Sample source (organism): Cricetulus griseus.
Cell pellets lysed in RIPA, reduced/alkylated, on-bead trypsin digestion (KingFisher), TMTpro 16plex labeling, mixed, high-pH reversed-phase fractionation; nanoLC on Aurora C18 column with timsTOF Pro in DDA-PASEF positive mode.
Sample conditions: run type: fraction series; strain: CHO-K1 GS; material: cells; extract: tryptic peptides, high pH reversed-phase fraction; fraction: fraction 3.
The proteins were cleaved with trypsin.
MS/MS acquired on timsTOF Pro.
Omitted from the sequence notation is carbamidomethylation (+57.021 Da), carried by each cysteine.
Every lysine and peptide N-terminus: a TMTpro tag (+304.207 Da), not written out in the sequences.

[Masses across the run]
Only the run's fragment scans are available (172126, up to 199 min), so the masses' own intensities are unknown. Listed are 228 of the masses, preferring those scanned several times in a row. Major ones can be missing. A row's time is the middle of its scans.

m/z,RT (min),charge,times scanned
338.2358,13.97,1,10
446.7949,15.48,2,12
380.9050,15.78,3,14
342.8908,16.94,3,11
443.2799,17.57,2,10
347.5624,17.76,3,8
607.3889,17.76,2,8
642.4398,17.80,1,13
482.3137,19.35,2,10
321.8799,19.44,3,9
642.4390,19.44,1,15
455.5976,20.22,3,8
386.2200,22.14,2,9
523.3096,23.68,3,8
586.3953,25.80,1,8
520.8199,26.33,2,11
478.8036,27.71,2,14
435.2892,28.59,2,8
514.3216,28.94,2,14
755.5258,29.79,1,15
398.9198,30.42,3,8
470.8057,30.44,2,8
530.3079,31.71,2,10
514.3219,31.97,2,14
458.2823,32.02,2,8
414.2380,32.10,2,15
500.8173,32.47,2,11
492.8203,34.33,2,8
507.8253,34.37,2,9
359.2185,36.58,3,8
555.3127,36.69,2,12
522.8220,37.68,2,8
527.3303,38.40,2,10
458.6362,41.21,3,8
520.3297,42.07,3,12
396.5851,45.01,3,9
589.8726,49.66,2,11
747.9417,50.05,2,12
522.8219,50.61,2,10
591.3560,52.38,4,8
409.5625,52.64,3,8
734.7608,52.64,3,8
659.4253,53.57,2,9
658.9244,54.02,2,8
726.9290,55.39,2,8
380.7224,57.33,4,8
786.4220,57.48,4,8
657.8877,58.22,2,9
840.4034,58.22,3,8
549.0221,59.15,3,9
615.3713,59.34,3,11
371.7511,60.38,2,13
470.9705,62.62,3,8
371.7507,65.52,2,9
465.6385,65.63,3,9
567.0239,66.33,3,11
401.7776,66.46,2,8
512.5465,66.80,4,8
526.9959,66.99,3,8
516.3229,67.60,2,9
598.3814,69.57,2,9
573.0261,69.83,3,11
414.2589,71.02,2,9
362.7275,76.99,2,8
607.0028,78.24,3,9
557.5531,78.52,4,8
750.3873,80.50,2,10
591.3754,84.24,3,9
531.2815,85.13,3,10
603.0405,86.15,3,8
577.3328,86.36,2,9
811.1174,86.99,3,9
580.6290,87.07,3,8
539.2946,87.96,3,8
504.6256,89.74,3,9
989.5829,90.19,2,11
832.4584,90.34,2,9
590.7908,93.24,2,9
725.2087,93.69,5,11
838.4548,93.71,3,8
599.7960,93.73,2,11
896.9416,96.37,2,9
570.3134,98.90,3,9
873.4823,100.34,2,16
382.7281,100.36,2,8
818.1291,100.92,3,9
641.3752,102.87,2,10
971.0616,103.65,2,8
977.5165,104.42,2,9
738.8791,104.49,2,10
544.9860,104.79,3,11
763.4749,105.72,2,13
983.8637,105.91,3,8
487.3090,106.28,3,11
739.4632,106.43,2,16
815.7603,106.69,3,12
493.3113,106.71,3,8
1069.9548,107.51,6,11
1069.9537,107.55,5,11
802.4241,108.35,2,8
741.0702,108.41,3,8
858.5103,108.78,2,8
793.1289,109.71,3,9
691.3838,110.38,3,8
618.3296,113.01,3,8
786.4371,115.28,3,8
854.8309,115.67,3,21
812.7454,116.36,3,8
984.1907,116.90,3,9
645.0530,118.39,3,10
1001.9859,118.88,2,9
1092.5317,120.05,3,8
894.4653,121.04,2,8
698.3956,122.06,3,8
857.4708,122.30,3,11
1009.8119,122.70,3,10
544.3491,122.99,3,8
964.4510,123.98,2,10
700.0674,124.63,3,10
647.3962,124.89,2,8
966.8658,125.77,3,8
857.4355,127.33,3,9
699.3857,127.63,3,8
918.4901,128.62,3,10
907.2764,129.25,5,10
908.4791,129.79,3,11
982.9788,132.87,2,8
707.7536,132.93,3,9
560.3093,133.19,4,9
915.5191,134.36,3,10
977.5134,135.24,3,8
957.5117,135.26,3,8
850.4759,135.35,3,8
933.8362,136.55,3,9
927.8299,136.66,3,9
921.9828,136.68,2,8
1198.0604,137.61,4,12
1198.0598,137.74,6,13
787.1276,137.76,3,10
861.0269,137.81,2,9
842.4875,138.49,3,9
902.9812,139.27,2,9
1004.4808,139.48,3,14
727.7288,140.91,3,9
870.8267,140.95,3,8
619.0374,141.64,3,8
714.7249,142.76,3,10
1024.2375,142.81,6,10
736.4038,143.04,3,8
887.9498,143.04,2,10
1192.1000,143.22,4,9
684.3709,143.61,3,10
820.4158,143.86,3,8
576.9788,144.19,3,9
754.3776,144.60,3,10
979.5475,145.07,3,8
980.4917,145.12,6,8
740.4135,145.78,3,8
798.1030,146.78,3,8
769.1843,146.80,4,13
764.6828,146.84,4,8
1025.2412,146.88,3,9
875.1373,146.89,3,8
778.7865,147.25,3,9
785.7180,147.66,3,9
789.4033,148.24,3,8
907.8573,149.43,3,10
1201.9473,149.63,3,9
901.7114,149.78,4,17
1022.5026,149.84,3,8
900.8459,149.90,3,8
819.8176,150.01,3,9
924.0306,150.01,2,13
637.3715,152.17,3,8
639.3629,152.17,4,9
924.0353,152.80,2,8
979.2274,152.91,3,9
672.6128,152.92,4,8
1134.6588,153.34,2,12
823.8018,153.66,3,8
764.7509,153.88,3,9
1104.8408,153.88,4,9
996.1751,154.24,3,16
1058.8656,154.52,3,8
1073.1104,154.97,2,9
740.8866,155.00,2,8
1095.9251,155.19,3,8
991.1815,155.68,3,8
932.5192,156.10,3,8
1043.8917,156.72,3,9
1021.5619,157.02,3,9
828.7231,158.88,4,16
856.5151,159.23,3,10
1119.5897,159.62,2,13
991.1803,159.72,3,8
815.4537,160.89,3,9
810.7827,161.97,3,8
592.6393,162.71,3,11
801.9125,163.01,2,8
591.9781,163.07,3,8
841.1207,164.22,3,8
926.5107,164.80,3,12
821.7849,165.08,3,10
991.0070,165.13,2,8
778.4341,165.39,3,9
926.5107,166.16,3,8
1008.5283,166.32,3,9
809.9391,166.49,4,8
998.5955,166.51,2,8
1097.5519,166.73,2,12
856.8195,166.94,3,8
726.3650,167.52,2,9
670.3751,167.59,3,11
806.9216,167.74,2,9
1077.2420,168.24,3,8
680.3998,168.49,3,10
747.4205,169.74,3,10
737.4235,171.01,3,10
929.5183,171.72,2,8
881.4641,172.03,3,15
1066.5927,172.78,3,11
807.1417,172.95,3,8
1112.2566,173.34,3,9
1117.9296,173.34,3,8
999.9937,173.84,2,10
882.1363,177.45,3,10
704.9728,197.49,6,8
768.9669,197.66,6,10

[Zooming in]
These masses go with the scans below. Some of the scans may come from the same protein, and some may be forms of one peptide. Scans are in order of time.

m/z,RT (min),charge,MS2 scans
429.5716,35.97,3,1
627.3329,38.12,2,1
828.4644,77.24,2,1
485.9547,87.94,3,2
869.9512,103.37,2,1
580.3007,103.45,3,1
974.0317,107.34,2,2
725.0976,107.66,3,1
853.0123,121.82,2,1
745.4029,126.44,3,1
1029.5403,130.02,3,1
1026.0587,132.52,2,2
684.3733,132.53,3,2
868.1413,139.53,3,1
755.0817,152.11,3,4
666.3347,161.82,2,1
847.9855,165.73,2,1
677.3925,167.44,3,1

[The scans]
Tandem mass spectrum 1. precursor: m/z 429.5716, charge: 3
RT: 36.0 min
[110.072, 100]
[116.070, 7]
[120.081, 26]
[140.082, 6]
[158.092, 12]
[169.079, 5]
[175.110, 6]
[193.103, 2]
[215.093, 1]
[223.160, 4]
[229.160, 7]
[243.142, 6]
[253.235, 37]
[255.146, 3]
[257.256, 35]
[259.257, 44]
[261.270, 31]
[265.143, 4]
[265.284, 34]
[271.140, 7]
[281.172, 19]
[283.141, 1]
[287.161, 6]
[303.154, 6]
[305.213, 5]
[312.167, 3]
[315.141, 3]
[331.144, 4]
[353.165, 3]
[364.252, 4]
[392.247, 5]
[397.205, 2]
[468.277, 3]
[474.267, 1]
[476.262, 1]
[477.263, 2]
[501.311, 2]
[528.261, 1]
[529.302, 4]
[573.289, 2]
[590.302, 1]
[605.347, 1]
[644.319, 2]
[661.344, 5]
Proposed peptide: SHPANFGPR
ID confidence: 99%
Identified fragments:
476.262,y4
590.302,y5
661.344,y6
392.247,b1
529.302,b2
158.092,y1-NH3
255.146,y2-NH3
312.167,y3-NH3
573.289,y5-NH3
644.319,y6-NH3
364.252,a1
501.311,a2
283.141,int(PAN)
110.072,imm. H
120.081,imm. F
305.213,intact tag

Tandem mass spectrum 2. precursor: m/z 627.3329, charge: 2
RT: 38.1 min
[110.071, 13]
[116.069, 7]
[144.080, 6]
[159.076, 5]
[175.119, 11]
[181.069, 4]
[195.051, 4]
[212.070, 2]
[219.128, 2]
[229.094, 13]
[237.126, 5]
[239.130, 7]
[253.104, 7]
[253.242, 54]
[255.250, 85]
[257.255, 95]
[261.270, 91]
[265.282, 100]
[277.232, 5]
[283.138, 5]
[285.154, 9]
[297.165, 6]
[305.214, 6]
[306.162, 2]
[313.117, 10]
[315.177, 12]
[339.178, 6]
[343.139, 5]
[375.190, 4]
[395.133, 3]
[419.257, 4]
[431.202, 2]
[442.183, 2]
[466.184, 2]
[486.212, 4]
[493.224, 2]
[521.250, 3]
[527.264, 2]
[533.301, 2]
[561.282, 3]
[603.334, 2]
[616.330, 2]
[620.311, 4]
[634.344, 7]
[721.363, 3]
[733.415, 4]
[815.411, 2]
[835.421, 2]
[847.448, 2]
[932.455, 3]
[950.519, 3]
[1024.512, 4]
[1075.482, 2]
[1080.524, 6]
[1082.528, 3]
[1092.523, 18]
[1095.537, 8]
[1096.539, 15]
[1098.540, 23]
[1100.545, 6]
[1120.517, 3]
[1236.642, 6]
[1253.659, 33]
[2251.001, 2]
Proposed peptide: NNTVNTMR
ID confidence: 90%
Identified fragments:
175.119,y1
306.162,y2
521.250,y4
620.311,y5
721.363,y6
835.421,y7
419.257,b1
533.301,b2
634.344,b3
733.415,b4
847.448,b5
616.330,b3-H2O
1253.659,prec
305.214,intact tag

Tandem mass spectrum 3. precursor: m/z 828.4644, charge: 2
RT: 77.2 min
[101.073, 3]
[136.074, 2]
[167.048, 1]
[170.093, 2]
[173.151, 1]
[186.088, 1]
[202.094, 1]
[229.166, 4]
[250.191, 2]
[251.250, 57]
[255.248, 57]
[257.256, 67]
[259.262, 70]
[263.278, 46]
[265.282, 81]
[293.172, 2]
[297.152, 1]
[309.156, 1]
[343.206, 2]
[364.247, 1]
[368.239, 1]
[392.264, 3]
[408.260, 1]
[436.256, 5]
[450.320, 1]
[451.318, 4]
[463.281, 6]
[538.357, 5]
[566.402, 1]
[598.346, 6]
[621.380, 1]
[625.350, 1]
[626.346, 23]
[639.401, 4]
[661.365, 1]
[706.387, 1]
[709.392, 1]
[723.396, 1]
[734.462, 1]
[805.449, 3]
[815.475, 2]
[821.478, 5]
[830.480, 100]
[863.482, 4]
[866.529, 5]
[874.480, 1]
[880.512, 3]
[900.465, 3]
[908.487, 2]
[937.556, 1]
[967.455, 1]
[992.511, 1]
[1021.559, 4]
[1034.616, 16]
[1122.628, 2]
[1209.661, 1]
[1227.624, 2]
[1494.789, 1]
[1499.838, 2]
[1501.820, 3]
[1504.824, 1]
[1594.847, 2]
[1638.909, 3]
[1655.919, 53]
Proposed peptide: no confident match

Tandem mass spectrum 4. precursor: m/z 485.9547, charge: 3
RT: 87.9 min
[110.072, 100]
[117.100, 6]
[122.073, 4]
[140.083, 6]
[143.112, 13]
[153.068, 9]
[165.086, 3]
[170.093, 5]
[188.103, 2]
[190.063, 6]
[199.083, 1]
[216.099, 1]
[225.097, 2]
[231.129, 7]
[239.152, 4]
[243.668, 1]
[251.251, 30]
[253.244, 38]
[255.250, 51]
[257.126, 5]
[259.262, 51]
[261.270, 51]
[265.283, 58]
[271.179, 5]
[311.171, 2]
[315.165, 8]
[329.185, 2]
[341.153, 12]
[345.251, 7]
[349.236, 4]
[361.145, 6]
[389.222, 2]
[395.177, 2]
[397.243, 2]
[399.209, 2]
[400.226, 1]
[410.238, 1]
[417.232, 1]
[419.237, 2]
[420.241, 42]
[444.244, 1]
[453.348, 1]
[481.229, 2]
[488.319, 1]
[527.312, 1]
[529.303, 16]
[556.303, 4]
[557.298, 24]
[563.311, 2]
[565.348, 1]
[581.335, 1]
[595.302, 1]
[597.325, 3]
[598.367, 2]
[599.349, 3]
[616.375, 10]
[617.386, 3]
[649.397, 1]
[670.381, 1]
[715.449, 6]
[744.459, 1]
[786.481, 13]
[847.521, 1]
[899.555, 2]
Proposed peptide: DHLVGRWIR
ID confidence: 80%
Identified fragments:
786.481,y6
899.555,y7
420.241,b1
557.298,b2
670.381,b3
271.179,y2-NH3
529.303,a2
110.072,imm. H

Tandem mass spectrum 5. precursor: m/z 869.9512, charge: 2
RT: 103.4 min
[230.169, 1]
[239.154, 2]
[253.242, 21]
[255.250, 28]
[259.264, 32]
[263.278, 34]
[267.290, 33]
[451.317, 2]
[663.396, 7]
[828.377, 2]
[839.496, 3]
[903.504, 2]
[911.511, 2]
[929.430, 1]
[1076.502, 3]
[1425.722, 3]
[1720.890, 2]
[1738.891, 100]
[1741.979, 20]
Proposed peptide: TCFDTFPDK
ID confidence: 90%
Identified fragments:
451.317,y1
663.396,y3
911.511,y5
828.377,b4
929.430,b5
1076.502,b6
1738.891,prec

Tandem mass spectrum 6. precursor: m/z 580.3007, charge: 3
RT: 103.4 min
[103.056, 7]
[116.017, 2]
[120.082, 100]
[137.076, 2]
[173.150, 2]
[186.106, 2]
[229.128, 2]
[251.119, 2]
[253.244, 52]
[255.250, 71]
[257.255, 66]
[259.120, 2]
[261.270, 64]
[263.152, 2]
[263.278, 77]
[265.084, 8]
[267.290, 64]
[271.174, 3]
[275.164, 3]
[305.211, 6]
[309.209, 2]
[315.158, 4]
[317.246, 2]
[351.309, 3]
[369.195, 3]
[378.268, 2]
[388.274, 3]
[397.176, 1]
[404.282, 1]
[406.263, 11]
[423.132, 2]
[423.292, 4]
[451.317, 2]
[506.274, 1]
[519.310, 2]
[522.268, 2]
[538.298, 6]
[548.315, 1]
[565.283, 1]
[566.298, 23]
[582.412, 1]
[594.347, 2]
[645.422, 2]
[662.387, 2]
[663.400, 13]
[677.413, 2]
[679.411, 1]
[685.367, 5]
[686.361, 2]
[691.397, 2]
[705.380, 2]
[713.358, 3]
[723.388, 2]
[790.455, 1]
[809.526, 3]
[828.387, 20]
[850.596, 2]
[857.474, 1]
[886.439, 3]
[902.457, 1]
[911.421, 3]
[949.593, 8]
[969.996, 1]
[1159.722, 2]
The same neutral mass as scan 5, in a different charge state and at about the same time. Shared peaks include scan 5's b4, y1 and y3.
Proposed peptide: TCFDTFPDK
ID confidence: 95%
Identified fragments:
451.317,y1
663.400,y3
406.263,b1
566.298,b2
713.358,b3
828.387,b4
275.164,y2-NH3^2+
911.421,b5-H2O
378.268,a1
538.298,a2
685.367,a3
423.132,int(CFD)
120.082,imm. F

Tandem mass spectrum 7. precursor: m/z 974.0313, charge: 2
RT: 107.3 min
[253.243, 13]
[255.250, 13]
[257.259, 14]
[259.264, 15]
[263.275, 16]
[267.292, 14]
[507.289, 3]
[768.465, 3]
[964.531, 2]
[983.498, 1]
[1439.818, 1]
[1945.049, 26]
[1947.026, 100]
Proposed peptide: AMPYDTPVPGYK
ID confidence: 85%
Identified fragments:
768.465,y4
507.289,b2
983.498,b6

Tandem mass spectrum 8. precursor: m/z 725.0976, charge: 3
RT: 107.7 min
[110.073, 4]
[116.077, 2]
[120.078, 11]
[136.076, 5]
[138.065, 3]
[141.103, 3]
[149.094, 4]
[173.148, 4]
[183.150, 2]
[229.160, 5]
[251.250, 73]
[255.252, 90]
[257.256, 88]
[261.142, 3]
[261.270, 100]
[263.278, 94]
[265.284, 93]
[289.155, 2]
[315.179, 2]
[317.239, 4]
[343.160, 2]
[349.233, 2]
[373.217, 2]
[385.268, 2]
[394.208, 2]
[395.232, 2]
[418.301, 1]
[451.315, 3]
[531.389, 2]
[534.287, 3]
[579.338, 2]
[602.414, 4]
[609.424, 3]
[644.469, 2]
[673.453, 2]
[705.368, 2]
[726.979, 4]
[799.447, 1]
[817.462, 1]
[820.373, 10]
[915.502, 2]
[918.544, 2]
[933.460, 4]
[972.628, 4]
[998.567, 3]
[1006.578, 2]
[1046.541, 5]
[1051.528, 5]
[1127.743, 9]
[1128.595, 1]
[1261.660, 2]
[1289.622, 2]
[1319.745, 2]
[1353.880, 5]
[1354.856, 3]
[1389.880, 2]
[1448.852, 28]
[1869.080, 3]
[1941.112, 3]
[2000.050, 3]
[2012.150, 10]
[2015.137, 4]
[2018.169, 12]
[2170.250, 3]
Proposed peptide: NDNGDLLPFKK
ID confidence: 90%
Identified fragments:
451.315,y1
1127.743,y4
534.287,b2
820.373,b5
933.460,b6
1046.541,b7
120.078,imm. F

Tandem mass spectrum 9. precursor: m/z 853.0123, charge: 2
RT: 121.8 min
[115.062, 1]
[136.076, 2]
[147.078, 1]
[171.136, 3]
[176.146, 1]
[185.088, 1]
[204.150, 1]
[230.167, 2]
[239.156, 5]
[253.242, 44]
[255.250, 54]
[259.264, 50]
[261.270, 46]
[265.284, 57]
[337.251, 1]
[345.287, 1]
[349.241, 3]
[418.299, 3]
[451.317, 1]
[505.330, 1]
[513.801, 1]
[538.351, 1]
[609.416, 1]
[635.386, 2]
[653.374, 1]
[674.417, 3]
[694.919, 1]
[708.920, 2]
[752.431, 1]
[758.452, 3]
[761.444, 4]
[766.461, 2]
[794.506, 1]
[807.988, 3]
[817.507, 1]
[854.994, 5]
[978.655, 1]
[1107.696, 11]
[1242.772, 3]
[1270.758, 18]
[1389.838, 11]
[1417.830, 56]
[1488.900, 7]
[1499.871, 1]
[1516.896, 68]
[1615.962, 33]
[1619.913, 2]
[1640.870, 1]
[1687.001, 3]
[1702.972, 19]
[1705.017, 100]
Proposed peptide: LKQEYFVVA
ID confidence: 99%
Identified fragments:
418.299,b1
978.655,b3
1107.696,b4
1270.758,b5
1417.830,b6
1516.896,b7
1615.962,b8
1499.871,b7-NH3
1242.772,a5
1389.838,a6
1488.900,a7
1705.017,prec
136.076,imm. Y

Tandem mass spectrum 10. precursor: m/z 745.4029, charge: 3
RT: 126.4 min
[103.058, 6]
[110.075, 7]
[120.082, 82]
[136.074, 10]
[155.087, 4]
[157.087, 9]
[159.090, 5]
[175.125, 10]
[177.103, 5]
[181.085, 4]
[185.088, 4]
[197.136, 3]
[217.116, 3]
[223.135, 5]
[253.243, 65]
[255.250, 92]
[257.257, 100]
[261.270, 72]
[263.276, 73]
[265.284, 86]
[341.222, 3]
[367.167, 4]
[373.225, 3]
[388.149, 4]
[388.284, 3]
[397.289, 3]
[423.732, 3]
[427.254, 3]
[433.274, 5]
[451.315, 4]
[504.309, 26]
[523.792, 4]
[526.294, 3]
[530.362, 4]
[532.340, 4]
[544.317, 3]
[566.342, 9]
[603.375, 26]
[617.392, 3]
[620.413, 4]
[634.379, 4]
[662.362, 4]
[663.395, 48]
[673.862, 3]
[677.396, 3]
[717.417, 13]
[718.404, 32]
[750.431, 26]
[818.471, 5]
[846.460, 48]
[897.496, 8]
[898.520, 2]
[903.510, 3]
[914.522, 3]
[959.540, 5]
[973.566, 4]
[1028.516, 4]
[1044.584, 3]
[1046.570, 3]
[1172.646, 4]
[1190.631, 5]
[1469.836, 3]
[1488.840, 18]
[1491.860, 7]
Proposed peptide: QAVDQISSGFFSPKD
ID confidence: 99%
Identified fragments:
566.342,y2
663.395,y3
750.431,y4
897.496,y5
433.274,b1
504.309,b2
603.375,b3
718.404,b4
846.460,b5
959.540,b6
1046.570,b7
1190.631,b9
818.471,a5
617.392,int(SPK)
120.082,imm. F

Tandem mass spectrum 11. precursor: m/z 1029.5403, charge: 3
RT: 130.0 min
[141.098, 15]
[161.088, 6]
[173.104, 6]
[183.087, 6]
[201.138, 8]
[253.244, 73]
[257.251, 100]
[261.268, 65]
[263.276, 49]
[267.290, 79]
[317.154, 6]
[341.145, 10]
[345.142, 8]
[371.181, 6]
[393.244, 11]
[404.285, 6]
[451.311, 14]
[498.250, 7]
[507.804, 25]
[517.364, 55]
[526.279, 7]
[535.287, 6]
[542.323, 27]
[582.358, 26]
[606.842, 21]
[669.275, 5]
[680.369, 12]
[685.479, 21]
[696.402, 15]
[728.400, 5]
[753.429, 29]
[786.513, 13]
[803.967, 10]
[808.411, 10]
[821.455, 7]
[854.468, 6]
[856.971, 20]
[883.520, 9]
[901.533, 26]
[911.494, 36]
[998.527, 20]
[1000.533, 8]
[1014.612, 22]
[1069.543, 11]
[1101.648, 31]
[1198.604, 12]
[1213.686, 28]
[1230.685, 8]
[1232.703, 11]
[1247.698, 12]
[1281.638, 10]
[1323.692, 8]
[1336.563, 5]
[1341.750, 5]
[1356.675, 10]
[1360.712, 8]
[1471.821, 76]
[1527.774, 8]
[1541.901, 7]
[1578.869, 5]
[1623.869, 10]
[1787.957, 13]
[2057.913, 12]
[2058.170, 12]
Proposed peptide: VIPATDLSEQISTAGTEASGTGNMK
ID confidence: 99%
Identified fragments:
451.311,y1
582.358,y2
696.402,y3
753.429,y4
854.468,y5
911.494,y6
998.527,y7
1069.543,y8
535.287,y8^2+
1198.604,y9
1356.675,y11
808.411,y14^2+
404.285,b1
517.364,b2
786.513,b5
901.533,b6
1014.612,b7
1101.648,b8
1230.685,b9
1471.821,b11
1787.957,b15
526.279,y8-H2O^2+
1281.638,y10-H2O
883.520,b6-H2O
345.142,int(SEQ)

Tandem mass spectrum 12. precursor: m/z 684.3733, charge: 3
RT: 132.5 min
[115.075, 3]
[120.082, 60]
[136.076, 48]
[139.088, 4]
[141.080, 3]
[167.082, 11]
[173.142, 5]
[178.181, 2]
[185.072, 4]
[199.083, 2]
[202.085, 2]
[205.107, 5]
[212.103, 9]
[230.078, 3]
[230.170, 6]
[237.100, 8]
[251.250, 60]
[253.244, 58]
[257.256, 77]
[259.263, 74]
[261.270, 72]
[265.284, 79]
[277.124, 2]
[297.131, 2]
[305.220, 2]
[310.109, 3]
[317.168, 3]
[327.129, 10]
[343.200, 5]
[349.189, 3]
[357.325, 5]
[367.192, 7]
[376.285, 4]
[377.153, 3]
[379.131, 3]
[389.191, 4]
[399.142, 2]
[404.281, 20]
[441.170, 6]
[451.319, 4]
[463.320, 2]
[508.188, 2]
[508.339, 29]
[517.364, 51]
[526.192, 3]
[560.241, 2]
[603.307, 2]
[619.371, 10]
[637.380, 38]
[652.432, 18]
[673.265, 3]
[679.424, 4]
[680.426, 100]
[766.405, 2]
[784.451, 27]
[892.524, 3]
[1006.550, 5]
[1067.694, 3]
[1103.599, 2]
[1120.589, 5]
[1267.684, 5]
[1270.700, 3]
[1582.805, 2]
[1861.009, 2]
Proposed peptide: VLYPNDNFFEGK
ID confidence: 99%
Identified fragments:
451.319,y1
508.339,y2
637.380,y3
784.451,y4
404.281,b1
517.364,b2
680.426,b3
1006.550,b6
1120.589,b7
619.371,y3-H2O
376.285,a1
652.432,a3
212.103,int(PN)
230.078,int(ND)
327.129,int(PND)
441.170,int(PNDN)
120.082,imm. F
136.076,imm. Y

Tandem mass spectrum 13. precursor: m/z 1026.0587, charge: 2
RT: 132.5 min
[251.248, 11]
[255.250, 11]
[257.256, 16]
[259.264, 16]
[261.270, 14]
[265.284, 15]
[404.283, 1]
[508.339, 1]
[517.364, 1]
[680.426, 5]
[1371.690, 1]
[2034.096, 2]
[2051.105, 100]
The same neutral mass as scan 12, in a different charge state and at about the same time. The peaks in common include scan 12's b1, b2, b3 and y2.
Proposed peptide: VLYPNDNFFEGK
ID confidence: 90%
Identified fragments:
508.339,y2
1371.690,y9
404.283,b1
517.364,b2
680.426,b3
2051.105,prec

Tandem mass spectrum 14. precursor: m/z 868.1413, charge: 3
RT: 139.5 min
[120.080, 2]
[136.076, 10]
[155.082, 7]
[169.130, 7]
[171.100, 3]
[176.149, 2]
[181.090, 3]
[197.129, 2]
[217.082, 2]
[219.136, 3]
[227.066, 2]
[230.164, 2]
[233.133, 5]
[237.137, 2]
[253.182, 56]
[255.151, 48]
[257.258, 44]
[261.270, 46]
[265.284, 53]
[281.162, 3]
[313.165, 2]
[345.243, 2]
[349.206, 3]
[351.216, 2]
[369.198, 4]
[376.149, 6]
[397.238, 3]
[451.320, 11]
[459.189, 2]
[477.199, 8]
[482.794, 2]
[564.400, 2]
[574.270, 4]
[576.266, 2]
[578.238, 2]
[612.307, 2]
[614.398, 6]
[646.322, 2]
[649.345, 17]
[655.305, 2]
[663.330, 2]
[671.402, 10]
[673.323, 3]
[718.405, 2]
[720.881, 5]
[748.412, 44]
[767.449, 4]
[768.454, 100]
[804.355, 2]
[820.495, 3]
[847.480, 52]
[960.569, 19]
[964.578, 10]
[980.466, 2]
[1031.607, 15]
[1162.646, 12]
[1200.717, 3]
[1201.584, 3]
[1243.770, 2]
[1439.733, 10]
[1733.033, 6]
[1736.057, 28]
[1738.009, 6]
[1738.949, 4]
Proposed peptide: DTQVVLAMPYDTPVPGYK
ID confidence: 99%
Identified fragments:
451.320,y1
671.402,y3
768.454,y4
964.578,y6
482.794,y6^2+
720.881,y10^2+
649.345,b3
748.412,b4
847.480,b5
960.569,b6
1031.607,b7
1162.646,b8
155.082,int(PG)
197.129,int(PV)
217.082,int(DT)
376.149,int(PYD)
477.199,int(PYDT)
136.076,imm. Y

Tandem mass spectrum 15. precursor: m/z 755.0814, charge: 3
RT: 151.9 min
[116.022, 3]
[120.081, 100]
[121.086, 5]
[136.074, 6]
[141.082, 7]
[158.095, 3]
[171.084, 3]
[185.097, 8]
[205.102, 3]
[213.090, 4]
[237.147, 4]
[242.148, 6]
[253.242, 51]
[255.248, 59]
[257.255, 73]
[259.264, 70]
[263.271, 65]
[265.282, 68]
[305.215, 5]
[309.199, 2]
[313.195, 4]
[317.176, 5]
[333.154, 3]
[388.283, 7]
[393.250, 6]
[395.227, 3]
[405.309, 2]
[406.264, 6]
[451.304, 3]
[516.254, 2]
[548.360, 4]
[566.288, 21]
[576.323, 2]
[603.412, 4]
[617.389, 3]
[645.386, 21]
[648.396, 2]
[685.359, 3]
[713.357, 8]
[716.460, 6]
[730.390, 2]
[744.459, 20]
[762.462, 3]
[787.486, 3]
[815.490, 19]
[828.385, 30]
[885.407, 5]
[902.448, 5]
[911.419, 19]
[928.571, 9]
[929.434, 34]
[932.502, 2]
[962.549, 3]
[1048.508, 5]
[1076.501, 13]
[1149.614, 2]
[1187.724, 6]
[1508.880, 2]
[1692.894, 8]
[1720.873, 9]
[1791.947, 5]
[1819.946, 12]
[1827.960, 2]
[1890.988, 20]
Relative to scan 5, the neutral mass is about 524.33 Da heavier. Shared peaks include scan 5's b4, b5 and b6. Moved by the same mass: scan 5's y3 to 1187.724 (y8 here).
Proposed peptide: TCFDTFPDKVAIQL
ID confidence: 99%
Identified fragments:
1187.724,y8
406.264,b1
566.288,b2
713.357,b3
828.385,b4
929.434,b5
1076.501,b6
1720.873,b9
1819.946,b10
1890.988,b11
242.148,y2-H2O
911.419,b5-H2O
685.359,a3
1048.508,a6
1692.894,a9
1791.947,a10
603.412,int(KVA)
645.386,int(PDK)
744.459,int(PDKV)
815.490,int(PDKVA)
928.571,int(PDKVAI)
120.081,imm. F
305.215,intact tag
121.086,imm. F iso1

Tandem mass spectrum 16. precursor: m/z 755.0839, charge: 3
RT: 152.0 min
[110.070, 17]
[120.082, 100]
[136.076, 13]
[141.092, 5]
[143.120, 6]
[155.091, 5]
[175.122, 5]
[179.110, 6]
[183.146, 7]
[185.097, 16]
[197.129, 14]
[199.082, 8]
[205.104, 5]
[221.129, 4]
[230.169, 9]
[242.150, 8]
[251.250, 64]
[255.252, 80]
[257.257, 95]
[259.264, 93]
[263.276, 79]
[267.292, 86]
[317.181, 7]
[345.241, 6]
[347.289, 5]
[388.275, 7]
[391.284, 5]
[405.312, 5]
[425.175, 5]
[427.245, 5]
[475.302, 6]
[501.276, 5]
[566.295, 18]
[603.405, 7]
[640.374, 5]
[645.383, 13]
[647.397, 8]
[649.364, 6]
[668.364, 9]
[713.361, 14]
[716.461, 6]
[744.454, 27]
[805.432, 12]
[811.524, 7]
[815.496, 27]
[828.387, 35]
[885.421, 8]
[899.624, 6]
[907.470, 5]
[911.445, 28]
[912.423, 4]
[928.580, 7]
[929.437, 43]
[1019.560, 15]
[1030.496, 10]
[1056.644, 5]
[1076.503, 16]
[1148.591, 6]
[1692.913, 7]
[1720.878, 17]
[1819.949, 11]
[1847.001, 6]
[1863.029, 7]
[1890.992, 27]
Same precursor as scan 15 and at about the same time. Shared peaks include that scan's b2, b3, b4, b5, b6, b9, b10 and b11.
Proposed peptide: TCFDTFPDKVAIQL
ID confidence: 99%
Identified fragments:
566.295,b2
713.361,b3
828.387,b4
929.437,b5
1076.503,b6
1720.878,b9
1819.949,b10
1890.992,b11
242.150,y2-H2O
744.454,int(PDKV)
815.496,int(PDKVA)
928.580,int(PDKVAI)
120.082,imm. F

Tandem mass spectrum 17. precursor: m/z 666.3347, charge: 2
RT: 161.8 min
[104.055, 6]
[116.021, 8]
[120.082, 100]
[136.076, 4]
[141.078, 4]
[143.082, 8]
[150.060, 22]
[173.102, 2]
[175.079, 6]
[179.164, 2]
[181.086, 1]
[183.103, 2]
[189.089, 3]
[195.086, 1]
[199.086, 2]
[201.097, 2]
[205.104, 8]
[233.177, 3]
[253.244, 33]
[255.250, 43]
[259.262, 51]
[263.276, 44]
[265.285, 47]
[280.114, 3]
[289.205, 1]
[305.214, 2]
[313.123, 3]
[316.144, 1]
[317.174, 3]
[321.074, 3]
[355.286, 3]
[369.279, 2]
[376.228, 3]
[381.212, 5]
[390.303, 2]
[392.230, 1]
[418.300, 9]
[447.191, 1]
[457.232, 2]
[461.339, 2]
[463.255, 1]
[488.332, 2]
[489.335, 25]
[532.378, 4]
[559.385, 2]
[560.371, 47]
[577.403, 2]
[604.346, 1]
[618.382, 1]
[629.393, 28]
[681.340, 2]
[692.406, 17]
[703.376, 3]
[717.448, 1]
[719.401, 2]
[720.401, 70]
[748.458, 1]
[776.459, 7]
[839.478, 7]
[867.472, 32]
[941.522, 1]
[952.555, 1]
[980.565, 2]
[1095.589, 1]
Proposed peptide: LAACFLDSM
ID confidence: 99%
Identified fragments:
150.060,y1
418.300,b1
489.335,b2
560.371,b3
720.401,b4
867.472,b5
980.565,b6
1095.589,b7
447.191,y4-H2O
390.303,a1
461.339,a2
532.378,a3
692.406,a4
839.478,a5
143.082,int(AA)
104.055,imm. M
120.082,imm. F
305.214,intact tag

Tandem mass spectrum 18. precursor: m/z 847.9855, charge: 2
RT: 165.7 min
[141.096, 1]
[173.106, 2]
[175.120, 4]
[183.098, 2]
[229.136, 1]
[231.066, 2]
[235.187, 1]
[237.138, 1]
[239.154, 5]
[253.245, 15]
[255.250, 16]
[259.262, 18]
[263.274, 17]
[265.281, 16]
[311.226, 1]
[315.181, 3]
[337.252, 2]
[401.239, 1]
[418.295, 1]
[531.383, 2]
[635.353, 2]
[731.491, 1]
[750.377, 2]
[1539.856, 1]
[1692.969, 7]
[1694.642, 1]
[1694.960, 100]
Proposed peptide: LLSLVDDEAFIR
ID confidence: 90%
Identified fragments:
175.120,y1
635.353,y5
750.377,y6
418.295,b1
531.383,b2
731.491,b4
1694.960,prec

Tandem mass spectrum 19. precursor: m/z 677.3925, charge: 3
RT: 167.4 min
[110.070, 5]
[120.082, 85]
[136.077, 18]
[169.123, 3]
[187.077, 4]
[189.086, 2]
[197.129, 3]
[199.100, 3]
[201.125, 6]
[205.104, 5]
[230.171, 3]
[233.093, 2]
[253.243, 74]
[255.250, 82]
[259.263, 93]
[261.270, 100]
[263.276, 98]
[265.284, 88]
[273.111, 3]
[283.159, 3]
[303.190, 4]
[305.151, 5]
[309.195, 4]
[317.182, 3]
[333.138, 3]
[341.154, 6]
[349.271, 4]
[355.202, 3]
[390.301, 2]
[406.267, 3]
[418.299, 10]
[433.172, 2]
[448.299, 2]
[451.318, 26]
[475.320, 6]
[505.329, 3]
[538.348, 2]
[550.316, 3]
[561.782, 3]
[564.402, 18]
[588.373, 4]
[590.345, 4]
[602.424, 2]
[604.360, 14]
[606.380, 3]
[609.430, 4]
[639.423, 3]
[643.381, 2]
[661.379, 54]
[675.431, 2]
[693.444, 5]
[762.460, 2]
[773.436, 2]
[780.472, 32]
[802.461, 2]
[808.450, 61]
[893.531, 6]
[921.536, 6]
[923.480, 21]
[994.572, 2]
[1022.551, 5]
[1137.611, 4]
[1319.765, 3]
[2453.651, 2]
Proposed peptide: IGEGFLTDLSELK
ID confidence: 99%
Identified fragments:
451.318,y1
564.402,y2
693.444,y3
780.472,y4
418.299,b1
475.320,b2
604.360,b3
661.379,b4
808.450,b5
921.536,b6
1137.611,b8
675.431,y3-H2O
762.460,y4-H2O
643.381,b4-H2O
390.301,a1
120.082,imm. F

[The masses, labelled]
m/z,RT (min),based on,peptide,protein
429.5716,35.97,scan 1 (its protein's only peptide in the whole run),SHPANFGPR,Small ribosomal subunit protein mS25 (G3GS24) (rests on one peptide)
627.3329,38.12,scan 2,NNTVNTMR,Pygb
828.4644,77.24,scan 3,unlabelled,-
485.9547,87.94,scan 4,DHLVGRWIR (uncertain),"Pygb, if the peptide is right"
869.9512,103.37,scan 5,TCFDTFPDK,Pygb
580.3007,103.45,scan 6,TCFDTFPDK,Pygb
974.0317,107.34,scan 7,AMPYDTPVPGYK,Pygb
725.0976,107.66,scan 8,NDNGDLLPFKK,Agpat2
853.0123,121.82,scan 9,LKQEYFVVA,Pygb
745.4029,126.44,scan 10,QAVDQISSGFFSPKD,Pygb
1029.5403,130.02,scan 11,VIPATDLSEQISTAGTEASGTGNMK,a variant or close relative of Pygb
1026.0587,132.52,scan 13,VLYPNDNFFEGK,Pygb
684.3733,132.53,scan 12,VLYPNDNFFEGK,Pygb
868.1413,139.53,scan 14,DTQVVLAMPYDTPVPGYK,Pygb
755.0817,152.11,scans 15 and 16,TCFDTFPDKVAIQL,Pygb
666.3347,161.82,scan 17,LAACFLDSM,Pygb
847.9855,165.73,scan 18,LLSLVDDEAFIR,Pygb
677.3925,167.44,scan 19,IGEGFLTDLSELK,Pygb

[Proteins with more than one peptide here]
- Scans 2, 5, 6, 7, 9, 10, 11, 12, 13, 14, 15, 16, 17, 18 and 19: 12 peptides of Alpha-1,4 glucan phosphorylase (Pygb, A0A3L7HE11) or of its close relatives. Scan 4 may belong here too.